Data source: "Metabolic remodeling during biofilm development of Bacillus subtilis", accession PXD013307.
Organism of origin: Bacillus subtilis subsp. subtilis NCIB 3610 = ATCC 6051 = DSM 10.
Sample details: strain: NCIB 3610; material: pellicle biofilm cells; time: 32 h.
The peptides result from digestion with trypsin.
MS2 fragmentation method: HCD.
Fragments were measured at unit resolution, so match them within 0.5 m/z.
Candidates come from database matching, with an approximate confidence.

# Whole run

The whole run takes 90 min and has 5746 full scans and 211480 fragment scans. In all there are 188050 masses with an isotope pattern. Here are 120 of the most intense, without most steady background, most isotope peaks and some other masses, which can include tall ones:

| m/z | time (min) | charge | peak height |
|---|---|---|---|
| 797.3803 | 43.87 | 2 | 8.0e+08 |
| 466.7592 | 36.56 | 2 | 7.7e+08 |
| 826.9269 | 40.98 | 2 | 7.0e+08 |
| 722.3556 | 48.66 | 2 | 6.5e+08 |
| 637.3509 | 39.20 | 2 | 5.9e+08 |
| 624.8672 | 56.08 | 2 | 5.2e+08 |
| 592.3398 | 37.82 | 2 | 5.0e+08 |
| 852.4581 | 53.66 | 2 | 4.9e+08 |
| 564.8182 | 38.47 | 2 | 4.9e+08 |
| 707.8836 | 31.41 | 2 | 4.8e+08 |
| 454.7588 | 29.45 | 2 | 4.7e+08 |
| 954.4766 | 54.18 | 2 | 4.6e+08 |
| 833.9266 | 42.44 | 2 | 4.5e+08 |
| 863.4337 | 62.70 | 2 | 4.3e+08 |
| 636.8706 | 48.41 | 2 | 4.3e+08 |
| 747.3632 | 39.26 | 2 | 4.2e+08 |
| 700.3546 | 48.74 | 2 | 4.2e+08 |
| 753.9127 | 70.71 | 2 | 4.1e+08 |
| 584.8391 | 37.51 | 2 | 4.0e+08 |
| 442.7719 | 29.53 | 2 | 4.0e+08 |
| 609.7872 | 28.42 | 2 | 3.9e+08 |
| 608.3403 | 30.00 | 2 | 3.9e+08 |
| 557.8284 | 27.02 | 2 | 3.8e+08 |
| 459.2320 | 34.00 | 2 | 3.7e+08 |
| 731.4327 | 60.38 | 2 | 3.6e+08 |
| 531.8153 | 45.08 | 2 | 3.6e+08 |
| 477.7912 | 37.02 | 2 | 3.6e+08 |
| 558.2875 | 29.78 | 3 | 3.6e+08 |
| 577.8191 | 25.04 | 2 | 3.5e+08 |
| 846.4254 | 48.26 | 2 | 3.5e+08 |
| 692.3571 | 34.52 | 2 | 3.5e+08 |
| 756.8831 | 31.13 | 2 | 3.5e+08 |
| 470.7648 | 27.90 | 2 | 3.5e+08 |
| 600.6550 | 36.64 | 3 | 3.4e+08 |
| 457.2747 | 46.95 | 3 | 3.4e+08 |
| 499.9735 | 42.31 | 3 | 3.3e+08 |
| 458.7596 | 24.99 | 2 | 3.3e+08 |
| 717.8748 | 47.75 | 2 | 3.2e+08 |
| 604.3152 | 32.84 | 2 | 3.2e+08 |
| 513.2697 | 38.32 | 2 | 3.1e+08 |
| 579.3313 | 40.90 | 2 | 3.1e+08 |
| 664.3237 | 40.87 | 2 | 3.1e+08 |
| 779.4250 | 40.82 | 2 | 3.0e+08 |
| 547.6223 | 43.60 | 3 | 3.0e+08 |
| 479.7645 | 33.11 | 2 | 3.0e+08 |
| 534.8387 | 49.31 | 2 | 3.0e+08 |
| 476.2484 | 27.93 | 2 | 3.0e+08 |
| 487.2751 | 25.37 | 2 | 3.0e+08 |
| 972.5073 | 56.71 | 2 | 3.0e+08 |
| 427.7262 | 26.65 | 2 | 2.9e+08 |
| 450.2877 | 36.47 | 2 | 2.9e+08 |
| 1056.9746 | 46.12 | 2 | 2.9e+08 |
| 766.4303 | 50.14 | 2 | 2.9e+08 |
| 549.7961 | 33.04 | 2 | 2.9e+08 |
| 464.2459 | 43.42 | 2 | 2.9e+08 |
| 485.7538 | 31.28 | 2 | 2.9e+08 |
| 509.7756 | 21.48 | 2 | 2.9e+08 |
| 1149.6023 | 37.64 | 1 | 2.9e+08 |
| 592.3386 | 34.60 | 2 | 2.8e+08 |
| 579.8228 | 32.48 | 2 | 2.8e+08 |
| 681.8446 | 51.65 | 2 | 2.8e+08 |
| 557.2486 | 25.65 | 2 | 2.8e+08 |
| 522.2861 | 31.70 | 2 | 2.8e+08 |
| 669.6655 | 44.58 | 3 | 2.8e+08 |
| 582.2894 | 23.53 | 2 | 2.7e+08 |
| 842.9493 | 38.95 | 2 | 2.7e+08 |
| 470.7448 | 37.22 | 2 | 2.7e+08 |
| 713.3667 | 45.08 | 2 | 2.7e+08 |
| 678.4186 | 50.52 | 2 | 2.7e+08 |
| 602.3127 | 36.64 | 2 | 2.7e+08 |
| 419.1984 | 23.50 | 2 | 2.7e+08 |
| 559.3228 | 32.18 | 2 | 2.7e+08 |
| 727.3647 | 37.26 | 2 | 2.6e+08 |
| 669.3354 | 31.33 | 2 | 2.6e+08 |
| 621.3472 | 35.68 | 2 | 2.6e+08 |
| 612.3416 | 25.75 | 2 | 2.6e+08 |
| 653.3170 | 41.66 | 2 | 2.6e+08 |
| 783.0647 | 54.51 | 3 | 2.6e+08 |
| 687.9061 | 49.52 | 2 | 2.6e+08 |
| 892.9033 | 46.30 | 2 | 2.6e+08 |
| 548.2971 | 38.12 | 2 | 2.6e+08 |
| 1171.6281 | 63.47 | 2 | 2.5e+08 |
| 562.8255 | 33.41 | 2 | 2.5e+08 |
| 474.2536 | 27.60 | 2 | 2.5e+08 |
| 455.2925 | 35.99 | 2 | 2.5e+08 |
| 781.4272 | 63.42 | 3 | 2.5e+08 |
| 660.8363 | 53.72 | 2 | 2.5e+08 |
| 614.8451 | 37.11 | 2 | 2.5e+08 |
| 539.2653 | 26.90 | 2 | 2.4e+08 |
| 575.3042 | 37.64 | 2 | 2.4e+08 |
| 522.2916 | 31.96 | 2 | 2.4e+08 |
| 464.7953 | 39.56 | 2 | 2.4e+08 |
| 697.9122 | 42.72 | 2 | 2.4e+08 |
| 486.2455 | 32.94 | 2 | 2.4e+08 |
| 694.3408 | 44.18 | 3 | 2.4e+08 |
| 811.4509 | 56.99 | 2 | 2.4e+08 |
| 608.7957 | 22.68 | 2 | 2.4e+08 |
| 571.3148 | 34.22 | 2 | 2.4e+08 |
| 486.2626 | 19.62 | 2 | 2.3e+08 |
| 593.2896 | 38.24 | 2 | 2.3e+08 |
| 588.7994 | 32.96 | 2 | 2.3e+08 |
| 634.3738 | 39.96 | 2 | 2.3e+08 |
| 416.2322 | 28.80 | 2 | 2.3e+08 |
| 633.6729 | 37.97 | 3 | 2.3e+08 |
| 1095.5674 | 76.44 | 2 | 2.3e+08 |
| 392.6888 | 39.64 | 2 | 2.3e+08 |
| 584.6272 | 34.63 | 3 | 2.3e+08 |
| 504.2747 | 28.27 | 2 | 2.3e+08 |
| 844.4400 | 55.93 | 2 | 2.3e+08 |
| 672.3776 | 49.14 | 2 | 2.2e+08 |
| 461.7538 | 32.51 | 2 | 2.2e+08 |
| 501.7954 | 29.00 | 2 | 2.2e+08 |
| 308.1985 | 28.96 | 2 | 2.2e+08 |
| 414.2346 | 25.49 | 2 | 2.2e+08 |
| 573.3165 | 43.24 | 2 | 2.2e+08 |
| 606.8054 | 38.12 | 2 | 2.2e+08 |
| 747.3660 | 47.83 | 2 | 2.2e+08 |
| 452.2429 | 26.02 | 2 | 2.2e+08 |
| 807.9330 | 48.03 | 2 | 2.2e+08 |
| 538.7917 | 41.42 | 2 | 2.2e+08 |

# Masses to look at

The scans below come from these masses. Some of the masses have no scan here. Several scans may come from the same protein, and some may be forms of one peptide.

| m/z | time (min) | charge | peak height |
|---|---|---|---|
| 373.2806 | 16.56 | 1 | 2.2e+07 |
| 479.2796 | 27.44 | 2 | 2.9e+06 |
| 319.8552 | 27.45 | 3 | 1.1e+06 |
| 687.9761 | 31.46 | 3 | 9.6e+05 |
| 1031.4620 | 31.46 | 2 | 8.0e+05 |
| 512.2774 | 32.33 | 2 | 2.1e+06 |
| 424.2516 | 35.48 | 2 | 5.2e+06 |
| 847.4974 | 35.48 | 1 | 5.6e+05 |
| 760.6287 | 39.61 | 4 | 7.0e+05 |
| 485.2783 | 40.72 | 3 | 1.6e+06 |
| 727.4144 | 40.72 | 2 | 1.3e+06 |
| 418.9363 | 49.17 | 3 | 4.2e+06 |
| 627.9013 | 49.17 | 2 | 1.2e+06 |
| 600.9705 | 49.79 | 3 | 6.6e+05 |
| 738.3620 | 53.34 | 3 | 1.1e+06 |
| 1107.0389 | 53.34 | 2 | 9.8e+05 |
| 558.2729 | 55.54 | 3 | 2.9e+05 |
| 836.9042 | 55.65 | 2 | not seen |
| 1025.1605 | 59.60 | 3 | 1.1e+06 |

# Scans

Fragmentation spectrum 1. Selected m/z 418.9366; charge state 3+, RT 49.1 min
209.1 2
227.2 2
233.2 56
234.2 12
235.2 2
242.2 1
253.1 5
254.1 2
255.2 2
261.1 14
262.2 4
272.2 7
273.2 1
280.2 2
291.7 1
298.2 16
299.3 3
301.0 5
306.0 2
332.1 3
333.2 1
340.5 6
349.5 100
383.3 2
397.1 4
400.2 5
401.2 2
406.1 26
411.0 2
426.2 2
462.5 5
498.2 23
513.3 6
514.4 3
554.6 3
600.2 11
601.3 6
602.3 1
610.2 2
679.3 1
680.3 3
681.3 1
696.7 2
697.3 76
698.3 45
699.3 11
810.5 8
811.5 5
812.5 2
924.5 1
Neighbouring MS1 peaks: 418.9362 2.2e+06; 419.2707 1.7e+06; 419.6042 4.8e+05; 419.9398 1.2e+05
Explained peaks: 272.2 [y2], 400.2 [y3], 513.3 [y4], 600.2 [y5], 697.3 [y6], 349.5 [y6++], 810.5 [y7], 406.1 [y7++], 462.5 [y8++], 498.2 [y9++], 261.1 [b2], 332.1 [b3], 383.3 [y3-NH3], 680.3 [y6-NH3], 233.2 [a2], 681.3 [y6-NH3 isotope], 698.3 [y6 isotope], 811.5 [y7 isotope]
Leading candidate: FLALLPSLKPR
Conf.: 99%
Source protein: Bifunctional cytochrome P450/NADPH--P450 reductase 2 (cypB, O08336)

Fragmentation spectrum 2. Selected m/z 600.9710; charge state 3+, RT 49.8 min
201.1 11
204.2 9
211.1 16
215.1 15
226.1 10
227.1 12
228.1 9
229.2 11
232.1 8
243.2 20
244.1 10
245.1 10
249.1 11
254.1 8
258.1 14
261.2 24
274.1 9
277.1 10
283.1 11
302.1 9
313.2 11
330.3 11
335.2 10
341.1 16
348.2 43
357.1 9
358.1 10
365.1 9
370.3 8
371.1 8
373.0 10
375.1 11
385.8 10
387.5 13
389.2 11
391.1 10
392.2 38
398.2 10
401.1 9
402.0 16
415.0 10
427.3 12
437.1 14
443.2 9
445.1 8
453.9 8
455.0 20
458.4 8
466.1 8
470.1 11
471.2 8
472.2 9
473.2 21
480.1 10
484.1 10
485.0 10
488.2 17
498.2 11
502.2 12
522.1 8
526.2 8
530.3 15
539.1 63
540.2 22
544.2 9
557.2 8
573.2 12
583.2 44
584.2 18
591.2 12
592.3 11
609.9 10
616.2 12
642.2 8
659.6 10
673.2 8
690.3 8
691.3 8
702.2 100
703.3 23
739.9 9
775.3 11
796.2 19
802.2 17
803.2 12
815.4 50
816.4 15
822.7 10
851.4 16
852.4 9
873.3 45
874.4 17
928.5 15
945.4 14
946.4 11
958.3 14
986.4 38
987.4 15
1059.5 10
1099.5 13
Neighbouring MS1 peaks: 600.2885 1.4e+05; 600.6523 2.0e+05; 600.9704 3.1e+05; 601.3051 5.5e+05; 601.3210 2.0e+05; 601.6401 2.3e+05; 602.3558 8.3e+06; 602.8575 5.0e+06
Explained peaks: 335.2 [y2], 392.2 [y3], 539.1 [y4], 702.2 [y5], 815.4 [y6], 928.5 [y7], 258.1 [b2], 616.2 [b6], 673.2 [b7], 802.2 [b8], 873.3 [b9], 437.1 [b9++], 986.4 [b10], 1099.5 [b11], 375.1 [y3-NH3], 522.1 [y4-NH3], 540.2 [y4 isotope], 703.3 [y5 isotope], 816.4 [y6 isotope], 874.4 [b9 isotope], 987.4 [b10 isotope]
Leading candidate: KEGSTLGEALLYFGC(cam)R
Conf.: 99%
Source protein: Bifunctional cytochrome P450/NADPH--P450 reductase 2 (cypB, O08336)

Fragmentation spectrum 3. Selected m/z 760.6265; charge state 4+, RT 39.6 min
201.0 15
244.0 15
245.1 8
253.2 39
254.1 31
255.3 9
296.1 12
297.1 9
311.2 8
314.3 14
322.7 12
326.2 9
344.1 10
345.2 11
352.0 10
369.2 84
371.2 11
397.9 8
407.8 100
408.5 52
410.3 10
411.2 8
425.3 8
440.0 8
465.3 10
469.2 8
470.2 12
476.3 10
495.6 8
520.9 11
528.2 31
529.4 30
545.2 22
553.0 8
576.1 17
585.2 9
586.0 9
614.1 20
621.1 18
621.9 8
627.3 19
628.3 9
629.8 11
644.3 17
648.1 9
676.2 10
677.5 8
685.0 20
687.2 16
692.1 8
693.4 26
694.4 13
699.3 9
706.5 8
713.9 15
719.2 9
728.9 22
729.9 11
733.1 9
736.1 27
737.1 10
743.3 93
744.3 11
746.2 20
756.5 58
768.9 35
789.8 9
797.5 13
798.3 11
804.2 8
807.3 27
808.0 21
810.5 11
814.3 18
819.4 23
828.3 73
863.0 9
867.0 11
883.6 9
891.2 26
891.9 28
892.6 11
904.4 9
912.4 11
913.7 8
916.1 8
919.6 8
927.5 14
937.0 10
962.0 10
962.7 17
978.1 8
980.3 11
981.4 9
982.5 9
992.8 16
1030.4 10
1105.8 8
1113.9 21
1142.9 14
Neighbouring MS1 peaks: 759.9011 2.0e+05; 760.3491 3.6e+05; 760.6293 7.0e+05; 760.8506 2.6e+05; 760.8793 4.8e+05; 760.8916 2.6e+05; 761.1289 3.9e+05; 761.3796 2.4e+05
Explained peaks: 545.2 [y4], 644.3 [y5], 814.3 [y7], 407.8 [y7++], 693.4 [y12++], 768.9 [y19+++], 369.2 [b3], 621.1 [b5], 311.2 [b5++], 736.1 [b6], 425.3 [b7++], 713.9 [b11++], 828.3 [b13++], 891.9 [b14++], 528.2 [y4-NH3], 719.2 [b6-NH3], 807.3 [y14++ or y20+++], 927.5 [b15++ or y16-H2O++], 621.9 [b5 isotope], 737.1 [b6 isotope]
Leading candidate: RPDHDDLYREELDQAEQDGLVTIRR
Conf.: 99%
Source protein: Bifunctional cytochrome P450/NADPH--P450 reductase 2 (cypB, O08336)

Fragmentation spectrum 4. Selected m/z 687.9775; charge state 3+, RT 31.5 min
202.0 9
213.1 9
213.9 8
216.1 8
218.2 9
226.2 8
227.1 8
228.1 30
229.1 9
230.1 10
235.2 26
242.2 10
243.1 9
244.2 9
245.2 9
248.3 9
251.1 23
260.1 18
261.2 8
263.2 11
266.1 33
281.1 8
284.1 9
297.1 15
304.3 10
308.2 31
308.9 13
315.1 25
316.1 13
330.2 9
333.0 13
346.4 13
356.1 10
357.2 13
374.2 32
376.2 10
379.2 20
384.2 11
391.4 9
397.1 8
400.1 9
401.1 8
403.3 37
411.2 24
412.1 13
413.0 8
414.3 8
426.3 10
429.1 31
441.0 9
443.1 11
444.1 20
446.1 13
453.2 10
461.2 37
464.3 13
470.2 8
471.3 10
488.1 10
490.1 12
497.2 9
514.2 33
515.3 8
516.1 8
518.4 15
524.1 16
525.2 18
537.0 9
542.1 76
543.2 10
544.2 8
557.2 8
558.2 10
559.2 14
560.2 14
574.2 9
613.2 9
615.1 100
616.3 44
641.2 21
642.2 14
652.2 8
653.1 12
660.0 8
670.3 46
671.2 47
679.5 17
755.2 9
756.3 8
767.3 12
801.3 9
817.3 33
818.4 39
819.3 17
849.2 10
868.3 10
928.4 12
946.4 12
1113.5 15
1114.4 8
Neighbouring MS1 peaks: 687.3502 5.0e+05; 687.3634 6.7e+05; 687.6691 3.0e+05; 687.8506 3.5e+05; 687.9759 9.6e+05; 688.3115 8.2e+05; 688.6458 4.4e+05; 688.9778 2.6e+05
Explained peaks: 403.3 [y3], 615.1 [y5], 308.2 [y5++], 817.3 [y7], 266.1 [b3], 379.2 [b4], 542.1 [b5], 641.2 [b6], 801.3 [b7], 559.2 [b11++], 524.1 [b5-H2O], 543.2 [b5 isotope]
Leading candidate: GAHIYVC(cam)GDGSQMAPDVER
Conf.: 99%
Source protein: Bifunctional cytochrome P450/NADPH--P450 reductase 2 (cypB, O08336)

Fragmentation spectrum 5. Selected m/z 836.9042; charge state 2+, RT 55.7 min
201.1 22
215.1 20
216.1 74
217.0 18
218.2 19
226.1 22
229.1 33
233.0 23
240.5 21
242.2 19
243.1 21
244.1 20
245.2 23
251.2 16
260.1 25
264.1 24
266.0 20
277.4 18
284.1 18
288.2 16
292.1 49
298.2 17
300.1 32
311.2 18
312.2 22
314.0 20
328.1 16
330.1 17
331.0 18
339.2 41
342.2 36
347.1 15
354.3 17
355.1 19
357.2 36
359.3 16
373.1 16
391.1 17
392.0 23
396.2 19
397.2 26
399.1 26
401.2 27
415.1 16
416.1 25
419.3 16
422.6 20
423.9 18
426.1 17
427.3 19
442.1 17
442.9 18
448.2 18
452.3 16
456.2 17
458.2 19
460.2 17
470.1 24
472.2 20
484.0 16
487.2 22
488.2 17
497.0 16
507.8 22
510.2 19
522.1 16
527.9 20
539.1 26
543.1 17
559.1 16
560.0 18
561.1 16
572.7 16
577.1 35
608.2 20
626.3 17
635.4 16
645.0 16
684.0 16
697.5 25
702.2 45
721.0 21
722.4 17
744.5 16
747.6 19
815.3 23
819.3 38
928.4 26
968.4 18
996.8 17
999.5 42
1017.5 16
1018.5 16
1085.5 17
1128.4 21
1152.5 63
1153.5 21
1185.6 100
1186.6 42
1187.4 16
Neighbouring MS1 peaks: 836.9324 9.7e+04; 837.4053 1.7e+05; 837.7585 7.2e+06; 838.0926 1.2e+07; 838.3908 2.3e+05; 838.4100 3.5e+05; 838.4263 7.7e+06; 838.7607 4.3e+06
Relative to scan 2, this peptide measures about 128.10 Da lighter. Shared peaks include that scan's y3, y4, y5, y6 and y7.
Explained peaks: 392.0 [y3], 539.1 [y4], 702.2 [y5], 815.3 [y6], 928.4 [y7], 999.5 [y8], 1128.4 [y9], 1185.6 [y10], 357.2 [b4-H2O], 470.1 [b5-H2O], 347.1 [a4], 460.2 [a5], 1186.6 [y10 isotope]
Leading candidate: EGSTLGEALLYFGC(cam)R
Conf.: 90%
Source protein: Bifunctional cytochrome P450/NADPH--P450 reductase 2 (cypB, O08336)

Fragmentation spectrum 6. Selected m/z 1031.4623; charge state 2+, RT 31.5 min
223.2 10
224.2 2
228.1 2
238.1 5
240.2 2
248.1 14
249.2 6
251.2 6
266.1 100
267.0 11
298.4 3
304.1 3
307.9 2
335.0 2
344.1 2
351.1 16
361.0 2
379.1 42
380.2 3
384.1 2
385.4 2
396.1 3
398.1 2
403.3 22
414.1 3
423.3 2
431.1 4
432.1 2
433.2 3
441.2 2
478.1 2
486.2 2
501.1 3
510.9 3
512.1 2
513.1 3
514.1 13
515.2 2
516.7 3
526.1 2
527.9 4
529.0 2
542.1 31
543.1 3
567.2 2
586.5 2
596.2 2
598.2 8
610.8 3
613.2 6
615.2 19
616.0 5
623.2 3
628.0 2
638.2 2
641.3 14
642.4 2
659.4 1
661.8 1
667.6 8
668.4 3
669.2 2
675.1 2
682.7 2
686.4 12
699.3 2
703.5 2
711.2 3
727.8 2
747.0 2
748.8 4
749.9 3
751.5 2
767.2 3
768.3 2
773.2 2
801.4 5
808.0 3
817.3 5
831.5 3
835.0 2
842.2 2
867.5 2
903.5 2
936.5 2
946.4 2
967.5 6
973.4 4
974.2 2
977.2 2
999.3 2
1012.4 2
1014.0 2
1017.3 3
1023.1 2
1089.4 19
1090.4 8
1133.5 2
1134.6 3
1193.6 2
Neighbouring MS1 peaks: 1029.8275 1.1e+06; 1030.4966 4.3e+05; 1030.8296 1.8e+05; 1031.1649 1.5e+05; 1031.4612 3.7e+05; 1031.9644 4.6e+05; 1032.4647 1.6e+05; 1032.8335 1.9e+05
The same neutral mass as scan 4, at another charge and at about the same time. Recurring here: scan 4's b3, b4, b5, b6, b7, y3, y5 and y7.
Explained peaks: 304.1 [y2], 403.3 [y3], 615.2 [y5], 686.4 [y6], 817.3 [y7], 516.7 [y9++], 1089.4 [y10], 266.1 [b3], 379.1 [b4], 542.1 [b5], 641.3 [b6], 801.4 [b7], 973.4 [b9], 501.1 [y4-NH3], 598.2 [y5-NH3], 248.1 [b3-H2O], 1012.4 [b10-H2O], 238.1 [a3], 351.1 [a4], 514.1 [a5], 613.2 [a6], 380.2 [b4 isotope], 543.1 [b5 isotope], 616.0 [y5 isotope], 642.4 [b6 isotope], 1090.4 [y10 isotope]
Leading candidate: GAHIYVC(cam)GDGSQMAPDVER
Conf.: 99%
Source protein: Bifunctional cytochrome P450/NADPH--P450 reductase 2 (cypB, O08336)

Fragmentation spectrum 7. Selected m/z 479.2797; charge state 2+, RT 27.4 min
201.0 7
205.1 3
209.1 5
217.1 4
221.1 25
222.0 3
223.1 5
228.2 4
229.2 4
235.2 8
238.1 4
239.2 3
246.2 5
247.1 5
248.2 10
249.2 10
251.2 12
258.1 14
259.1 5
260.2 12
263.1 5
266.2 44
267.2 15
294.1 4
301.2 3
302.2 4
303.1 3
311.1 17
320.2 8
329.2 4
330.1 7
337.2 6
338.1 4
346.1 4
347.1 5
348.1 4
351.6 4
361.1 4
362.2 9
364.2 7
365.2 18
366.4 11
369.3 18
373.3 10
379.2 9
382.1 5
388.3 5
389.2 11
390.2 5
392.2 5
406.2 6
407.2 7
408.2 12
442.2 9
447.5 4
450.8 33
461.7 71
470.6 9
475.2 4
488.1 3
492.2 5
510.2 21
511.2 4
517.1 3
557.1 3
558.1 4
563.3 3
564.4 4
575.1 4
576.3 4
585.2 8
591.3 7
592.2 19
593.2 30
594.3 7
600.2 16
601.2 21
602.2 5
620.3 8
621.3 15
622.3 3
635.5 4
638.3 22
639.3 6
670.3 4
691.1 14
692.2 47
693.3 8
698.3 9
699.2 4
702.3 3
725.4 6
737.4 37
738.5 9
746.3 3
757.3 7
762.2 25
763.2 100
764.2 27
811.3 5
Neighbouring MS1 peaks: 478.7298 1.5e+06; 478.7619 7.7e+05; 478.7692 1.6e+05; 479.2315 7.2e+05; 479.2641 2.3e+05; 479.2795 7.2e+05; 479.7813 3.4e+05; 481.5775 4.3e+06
Explained peaks: 260.2 [y2], 373.3 [y3], 510.2 [y4], 638.3 [y5], 737.4 [y6], 369.3 [y6++], 450.8 [y7++], 221.1 [b2], 320.2 [b3], 585.2 [b5], 698.3 [b6], 811.3 [b7], 621.3 [y5-NH3], 302.2 [b3-H2O], 511.2 [y4 isotope], 622.3 [y5-NH3 isotope], 639.3 [y5 isotope], 699.2 [b6 isotope], 738.5 [y6 isotope]
Leading candidate: GYVQHLLK
Conf.: 99%
Source protein: Bifunctional cytochrome P450/NADPH--P450 reductase 2 (cypB, O08336)

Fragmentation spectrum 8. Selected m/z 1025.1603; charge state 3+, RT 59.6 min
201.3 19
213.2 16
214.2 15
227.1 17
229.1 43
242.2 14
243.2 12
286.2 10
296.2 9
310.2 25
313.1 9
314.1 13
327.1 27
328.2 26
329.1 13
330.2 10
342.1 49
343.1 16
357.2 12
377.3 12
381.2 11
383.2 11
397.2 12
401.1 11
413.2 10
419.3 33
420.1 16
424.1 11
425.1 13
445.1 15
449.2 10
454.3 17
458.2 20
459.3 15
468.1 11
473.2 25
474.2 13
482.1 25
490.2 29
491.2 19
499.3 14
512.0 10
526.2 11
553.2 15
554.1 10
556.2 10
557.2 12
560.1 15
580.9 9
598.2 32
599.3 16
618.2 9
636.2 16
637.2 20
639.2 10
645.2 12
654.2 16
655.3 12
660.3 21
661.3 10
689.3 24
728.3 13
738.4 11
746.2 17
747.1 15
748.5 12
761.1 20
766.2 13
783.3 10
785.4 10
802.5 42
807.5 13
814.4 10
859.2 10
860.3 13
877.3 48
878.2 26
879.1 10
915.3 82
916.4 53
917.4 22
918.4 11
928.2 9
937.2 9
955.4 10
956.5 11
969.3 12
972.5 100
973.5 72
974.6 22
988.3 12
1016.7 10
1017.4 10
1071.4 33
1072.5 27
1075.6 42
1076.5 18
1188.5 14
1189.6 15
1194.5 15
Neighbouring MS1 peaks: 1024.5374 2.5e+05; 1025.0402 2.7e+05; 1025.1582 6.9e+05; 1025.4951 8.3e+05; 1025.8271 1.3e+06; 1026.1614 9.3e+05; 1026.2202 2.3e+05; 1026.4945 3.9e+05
Explained peaks: 419.3 [y3], 490.2 [y4], 660.3 [y6], 915.3 [y9], 972.5 [y10], 1071.4 [y11], 327.1 [b3], 618.2 [b6], 746.2 [b7], 877.3 [b8], 401.1 [y3-H2O], 955.4 [y10-NH3], 728.3 [b7-H2O], 860.3 [b8-NH3], 661.3 [y6 isotope], 878.2 [b8 isotope], 916.4 [y9 isotope], 973.5 [y10 isotope], 1072.5 [y11 isotope]
Leading candidate: TPQSGFQMPNDPETPMIMVGPGTGIAPFR
Conf.: 90%
Source protein: Bifunctional cytochrome P450/NADPH--P450 reductase 2 (cypB, O08336)

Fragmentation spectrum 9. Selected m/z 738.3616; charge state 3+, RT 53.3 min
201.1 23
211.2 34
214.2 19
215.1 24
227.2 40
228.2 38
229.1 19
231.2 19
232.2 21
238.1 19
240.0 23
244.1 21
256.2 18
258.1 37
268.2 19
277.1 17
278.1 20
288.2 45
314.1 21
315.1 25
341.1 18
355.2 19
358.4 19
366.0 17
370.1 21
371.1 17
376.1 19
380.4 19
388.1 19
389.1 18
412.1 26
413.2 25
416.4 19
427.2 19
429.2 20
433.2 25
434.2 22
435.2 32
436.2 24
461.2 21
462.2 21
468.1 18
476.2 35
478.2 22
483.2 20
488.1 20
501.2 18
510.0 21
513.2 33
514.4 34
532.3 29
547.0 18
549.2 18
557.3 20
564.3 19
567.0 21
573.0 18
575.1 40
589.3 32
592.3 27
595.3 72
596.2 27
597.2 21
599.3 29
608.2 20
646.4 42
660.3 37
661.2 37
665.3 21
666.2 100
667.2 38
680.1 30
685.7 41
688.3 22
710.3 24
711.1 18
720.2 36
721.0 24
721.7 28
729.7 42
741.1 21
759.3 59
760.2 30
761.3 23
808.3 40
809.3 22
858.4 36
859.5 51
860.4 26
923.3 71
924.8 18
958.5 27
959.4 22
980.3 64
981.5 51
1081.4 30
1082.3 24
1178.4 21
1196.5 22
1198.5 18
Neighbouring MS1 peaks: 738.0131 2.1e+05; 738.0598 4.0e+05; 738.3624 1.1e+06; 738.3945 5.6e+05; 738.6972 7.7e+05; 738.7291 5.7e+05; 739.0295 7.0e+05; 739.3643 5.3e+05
Explained peaks: 288.2 [y2], 435.2 [y3], 595.3 [y4], 666.2 [y5], 808.3 [y7], 923.3 [y8], 980.3 [y9], 1081.4 [y10], 315.1 [b4], 429.2 [b5], 592.3 [b6], 567.0 [b11++], 412.1 [b5-NH3], 688.3 [b7-NH3], 596.2 [y4 isotope], 667.2 [y5 isotope], 809.3 [y7 isotope], 981.5 [y9 isotope], 1082.3 [y10 isotope]
Leading candidate: GVASNYLAELNTGDAAAC(cam)FIR
Conf.: 99%
Source protein: Bifunctional cytochrome P450/NADPH--P450 reductase 2 (cypB, O08336)

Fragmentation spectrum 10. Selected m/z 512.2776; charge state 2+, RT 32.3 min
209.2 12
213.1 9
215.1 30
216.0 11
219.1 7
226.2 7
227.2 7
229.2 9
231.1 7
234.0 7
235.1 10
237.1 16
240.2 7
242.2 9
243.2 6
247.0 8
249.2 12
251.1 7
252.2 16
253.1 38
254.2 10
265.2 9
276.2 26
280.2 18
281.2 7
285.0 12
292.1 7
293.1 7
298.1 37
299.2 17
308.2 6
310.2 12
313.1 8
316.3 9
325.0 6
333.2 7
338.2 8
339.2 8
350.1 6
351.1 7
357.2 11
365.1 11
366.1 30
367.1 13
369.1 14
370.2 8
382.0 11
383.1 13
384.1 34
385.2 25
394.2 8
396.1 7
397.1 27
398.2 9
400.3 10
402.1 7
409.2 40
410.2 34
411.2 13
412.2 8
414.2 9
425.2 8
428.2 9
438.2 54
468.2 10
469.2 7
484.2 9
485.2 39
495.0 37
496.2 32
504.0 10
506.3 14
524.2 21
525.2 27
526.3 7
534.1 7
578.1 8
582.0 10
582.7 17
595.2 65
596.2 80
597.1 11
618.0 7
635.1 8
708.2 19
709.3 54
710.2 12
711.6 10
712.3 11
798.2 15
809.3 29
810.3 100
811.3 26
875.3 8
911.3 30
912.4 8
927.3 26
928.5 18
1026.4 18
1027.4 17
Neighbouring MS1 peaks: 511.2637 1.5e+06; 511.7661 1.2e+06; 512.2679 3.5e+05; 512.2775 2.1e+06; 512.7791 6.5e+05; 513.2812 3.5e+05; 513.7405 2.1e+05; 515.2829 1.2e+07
Explained peaks: 409.2 [y3], 524.2 [y4], 595.2 [y5], 708.2 [y6], 809.3 [y7], 215.1 [b2], 298.1 [b3-H2O or y5++]
Leading candidate: LTTLADYAR
Conf.: 99%
Source protein: Uncharacterized symporter YodF (yodF, O34745)

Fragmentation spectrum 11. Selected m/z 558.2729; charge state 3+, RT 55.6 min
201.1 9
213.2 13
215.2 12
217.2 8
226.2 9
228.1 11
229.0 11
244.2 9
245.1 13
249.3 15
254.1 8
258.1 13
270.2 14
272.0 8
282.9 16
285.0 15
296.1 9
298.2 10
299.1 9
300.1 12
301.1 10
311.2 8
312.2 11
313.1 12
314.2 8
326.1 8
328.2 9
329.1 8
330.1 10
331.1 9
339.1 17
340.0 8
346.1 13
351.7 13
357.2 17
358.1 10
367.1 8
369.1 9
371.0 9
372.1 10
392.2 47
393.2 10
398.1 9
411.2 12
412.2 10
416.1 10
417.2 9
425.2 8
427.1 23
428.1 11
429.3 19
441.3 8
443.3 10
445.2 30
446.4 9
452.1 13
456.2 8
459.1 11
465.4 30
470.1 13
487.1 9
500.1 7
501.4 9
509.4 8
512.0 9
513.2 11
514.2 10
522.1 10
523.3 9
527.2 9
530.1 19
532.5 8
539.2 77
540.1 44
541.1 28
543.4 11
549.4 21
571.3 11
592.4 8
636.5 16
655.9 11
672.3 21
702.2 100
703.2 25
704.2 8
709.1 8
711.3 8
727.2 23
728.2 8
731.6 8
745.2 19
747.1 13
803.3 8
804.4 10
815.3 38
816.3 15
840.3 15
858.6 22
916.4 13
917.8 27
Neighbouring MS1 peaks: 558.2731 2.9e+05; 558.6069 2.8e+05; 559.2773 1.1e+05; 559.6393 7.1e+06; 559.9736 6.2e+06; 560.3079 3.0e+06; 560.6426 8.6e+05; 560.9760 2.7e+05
The same neutral mass as scan 5, in a different charge state and at about the same time. The peaks in common include that scan's y3, y4, y5 and y6.
Explained peaks: 392.2 [y3], 539.2 [y4], 702.2 [y5], 815.3 [y6], 745.2 [b8], 522.1 [y4-NH3], 527.2 [b6-H2O], 393.2 [y3 isotope], 703.2 [y5 isotope], 816.3 [y6 isotope]
Leading candidate: EGSTLGEALLYFGC(cam)R
Conf.: 90%
Source protein: Bifunctional cytochrome P450/NADPH--P450 reductase 2 (cypB, O08336)

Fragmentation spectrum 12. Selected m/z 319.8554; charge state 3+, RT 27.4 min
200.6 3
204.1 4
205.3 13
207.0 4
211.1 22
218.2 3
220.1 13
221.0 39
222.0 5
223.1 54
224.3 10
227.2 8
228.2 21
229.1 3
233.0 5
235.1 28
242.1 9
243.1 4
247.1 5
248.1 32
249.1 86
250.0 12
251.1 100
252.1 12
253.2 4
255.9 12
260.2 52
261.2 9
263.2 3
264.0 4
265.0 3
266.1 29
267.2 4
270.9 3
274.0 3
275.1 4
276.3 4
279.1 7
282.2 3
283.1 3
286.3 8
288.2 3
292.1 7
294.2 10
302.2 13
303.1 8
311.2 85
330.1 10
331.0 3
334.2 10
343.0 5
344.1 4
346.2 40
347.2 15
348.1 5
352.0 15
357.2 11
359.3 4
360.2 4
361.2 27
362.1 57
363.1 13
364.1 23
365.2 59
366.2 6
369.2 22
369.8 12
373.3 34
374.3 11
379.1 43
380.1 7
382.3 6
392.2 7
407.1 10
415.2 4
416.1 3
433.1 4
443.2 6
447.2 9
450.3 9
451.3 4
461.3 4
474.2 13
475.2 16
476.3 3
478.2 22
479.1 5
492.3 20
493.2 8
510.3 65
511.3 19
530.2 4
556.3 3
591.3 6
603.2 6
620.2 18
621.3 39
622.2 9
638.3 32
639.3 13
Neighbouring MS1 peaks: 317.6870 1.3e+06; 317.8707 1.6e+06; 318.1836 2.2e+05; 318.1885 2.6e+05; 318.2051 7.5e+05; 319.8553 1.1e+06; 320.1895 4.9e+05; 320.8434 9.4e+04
Same neutral mass as scan 7, in a different charge state and at about the same time. The peaks in common include scan 7's b2, y2, y3, y4, y5 and y6++.
Explained peaks: 260.2 [y2], 373.3 [y3], 510.3 [y4], 255.9 [y4++], 638.3 [y5], 369.2 [y6++], 221.0 [b2], 242.1 [y2-H2O], 292.1 [a3], 374.3 [y3 isotope], 511.3 [y4 isotope], 639.3 [y5 isotope]
Leading candidate: GYVQHLLK
Conf.: 99%
Source protein: Bifunctional cytochrome P450/NADPH--P450 reductase 2 (cypB, O08336)

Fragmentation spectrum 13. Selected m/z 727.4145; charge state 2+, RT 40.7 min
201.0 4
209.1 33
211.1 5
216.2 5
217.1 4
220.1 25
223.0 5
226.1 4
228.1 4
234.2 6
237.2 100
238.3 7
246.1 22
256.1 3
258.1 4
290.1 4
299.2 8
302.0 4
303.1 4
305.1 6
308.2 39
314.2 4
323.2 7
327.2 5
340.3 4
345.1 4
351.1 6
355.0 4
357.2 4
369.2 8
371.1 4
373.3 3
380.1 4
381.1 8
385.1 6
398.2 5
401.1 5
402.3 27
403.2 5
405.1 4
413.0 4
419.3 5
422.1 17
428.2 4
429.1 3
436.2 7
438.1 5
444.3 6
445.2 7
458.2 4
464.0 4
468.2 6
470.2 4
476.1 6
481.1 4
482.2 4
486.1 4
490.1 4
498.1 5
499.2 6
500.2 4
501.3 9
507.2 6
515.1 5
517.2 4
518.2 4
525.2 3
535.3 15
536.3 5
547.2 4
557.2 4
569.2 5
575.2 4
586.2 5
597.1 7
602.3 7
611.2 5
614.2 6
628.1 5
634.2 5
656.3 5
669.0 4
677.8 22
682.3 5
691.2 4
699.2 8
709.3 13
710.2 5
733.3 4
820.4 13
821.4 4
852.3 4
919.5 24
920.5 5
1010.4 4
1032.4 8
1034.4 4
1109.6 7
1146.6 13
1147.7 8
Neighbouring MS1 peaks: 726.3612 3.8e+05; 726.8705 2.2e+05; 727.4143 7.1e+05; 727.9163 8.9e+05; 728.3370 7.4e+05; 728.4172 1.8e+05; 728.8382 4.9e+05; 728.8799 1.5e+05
Explained peaks: 246.1 [y2], 345.1 [y3], 402.3 [y4], 501.3 [y5], 602.3 [y6], 733.3 [y7], 820.4 [y8], 919.5 [y9], 1032.4 [y10], 1146.6 [y11], 677.8 [y13++], 237.2 [b2], 308.2 [b3], 422.1 [b4], 535.3 [b5], 634.2 [b6], 852.3 [b8], 1109.6 [b11], 220.1 [b2-NH3], 290.1 [b3-H2O], 405.1 [b4-NH3], 518.2 [b5-NH3], 209.1 [a2], 403.2 [y4 isotope], 536.3 [b5 isotope], 821.4 [y8 isotope], 920.5 [y9 isotope], 1147.7 [y11 isotope]
Leading candidate: VHANIVSMTVGVVK
Conf.: 99%
Source protein: Bifunctional cytochrome P450/NADPH--P450 reductase 2 (cypB, O08336)

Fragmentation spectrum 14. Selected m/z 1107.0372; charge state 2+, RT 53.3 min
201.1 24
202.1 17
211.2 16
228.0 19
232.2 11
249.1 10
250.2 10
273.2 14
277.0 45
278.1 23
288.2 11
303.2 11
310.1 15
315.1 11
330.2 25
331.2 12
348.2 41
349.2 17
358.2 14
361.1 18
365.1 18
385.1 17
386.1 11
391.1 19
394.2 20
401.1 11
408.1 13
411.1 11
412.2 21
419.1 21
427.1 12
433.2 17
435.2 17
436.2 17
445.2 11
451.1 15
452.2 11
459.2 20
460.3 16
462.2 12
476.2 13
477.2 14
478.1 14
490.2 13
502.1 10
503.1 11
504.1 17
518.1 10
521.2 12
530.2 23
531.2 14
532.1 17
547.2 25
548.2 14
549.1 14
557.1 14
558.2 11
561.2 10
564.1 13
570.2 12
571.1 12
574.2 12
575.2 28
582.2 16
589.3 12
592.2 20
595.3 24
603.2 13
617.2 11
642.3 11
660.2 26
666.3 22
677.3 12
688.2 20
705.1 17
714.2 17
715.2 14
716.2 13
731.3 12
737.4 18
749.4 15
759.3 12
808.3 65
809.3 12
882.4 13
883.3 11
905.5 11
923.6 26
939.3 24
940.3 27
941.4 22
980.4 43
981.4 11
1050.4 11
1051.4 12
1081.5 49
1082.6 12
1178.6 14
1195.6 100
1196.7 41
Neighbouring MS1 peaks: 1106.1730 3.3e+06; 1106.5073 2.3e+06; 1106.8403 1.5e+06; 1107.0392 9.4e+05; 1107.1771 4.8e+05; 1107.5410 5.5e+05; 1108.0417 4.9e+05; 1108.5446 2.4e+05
Same neutral mass as scan 9, in a different charge state and at about the same time. Shared peaks include that scan's b6, y2, y3, y4, y5, y7, y9 and y10.
Explained peaks: 288.2 [y2], 435.2 [y3], 595.3 [y4], 666.3 [y5], 737.4 [y6], 808.3 [y7], 980.4 [y9], 1081.5 [y10], 1195.6 [y11], 228.0 [b3], 315.1 [b4], 592.2 [b6], 905.5 [b9], 411.1 [b5-H2O], 412.2 [b5-NH3], 574.2 [b6-H2O], 575.2 [b6-NH3], 688.2 [b7-NH3], 759.3 [b8-NH3], 401.1 [a5], 677.3 [a7], 809.3 [y7 isotope], 981.4 [y9 isotope], 1082.6 [y10 isotope], 1196.7 [y11 isotope]
Leading candidate: GVASNYLAELNTGDAAAC(cam)FIR
Conf.: 99%
Source protein: Bifunctional cytochrome P450/NADPH--P450 reductase 2 (cypB, O08336)

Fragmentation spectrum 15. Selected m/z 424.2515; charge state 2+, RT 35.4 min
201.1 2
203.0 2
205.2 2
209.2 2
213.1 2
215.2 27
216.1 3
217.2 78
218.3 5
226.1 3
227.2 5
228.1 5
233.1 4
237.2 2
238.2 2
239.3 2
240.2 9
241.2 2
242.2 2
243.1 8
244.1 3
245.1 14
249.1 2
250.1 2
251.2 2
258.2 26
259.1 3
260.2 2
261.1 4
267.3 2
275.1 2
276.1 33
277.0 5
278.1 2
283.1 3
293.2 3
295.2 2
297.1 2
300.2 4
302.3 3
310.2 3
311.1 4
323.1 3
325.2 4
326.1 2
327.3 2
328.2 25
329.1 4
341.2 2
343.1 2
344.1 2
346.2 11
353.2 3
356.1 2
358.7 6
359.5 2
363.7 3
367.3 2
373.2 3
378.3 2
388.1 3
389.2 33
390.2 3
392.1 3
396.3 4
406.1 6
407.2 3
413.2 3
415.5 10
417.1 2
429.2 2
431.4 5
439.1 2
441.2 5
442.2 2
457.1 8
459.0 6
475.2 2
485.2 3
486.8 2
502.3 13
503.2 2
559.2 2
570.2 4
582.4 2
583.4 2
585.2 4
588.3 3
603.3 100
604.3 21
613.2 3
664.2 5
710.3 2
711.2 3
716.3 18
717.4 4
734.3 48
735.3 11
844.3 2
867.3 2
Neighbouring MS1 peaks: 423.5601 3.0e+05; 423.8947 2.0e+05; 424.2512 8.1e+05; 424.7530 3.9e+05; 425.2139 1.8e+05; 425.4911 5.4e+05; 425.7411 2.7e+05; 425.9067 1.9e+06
Explained peaks: 276.1 [y2], 389.2 [y3], 502.3 [y4], 603.3 [y5], 734.3 [y6], 245.1 [b2], 346.2 [b3], 258.2 [y2-H2O], 485.2 [y4-NH3], 716.3 [y6-H2O], 227.2 [b2-H2O], 328.2 [b3-H2O], 441.2 [b4-H2O], 217.2 [a2], 415.5 [parent-H2O++], 390.2 [y3 isotope], 503.2 [y4 isotope], 604.3 [y5 isotope], 717.4 [y6-H2O isotope], 735.3 [y6 isotope]
Leading candidate: LMTLIEK
Conf.: 98%
Source protein: Bifunctional cytochrome P450/NADPH--P450 reductase 2 (cypB, O08336)

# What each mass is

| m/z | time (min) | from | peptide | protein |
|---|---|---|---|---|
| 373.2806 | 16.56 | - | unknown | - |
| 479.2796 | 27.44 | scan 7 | GYVQHLLK | cypB |
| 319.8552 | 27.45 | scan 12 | GYVQHLLK | cypB |
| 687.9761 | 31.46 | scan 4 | GAHIYVC(cam)GDGSQMAPDVER | cypB |
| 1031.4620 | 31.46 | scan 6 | GAHIYVC(cam)GDGSQMAPDVER | cypB |
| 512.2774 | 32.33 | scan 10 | LTTLADYAR | yodF |
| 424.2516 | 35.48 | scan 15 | LMTLIEK | cypB |
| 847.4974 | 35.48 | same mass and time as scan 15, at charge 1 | LMTLIEK | cypB |
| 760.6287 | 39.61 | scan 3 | RPDHDDLYREELDQAEQDGLVTIRR | cypB |
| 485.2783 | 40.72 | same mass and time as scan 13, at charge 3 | VHANIVSMTVGVVK | cypB |
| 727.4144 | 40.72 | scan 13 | VHANIVSMTVGVVK | cypB |
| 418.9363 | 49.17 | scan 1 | FLALLPSLKPR | cypB |
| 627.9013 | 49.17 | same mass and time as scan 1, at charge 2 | FLALLPSLKPR | cypB |
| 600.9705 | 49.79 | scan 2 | KEGSTLGEALLYFGC(cam)R | cypB |
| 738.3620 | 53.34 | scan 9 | GVASNYLAELNTGDAAAC(cam)FIR | cypB |
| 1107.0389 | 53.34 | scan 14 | GVASNYLAELNTGDAAAC(cam)FIR | cypB |
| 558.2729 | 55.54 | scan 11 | EGSTLGEALLYFGC(cam)R | cypB |
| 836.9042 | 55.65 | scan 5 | EGSTLGEALLYFGC(cam)R | cypB |
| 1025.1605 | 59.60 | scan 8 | TPQSGFQMPNDPETPMIMVGPGTGIAPFR | cypB |

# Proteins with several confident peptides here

- Scans 1, 2, 3, 4, 5, 6, 7, 8, 9, 11, 12, 13, 14 and 15: 10 peptides of Bifunctional cytochrome P450/NADPH--P450 reductase 2 (cypB, O08336). These scans cover residues 822-832, 842-855, 867-916, 927-967, 978-985 and 991-1016 of its 1054 residues.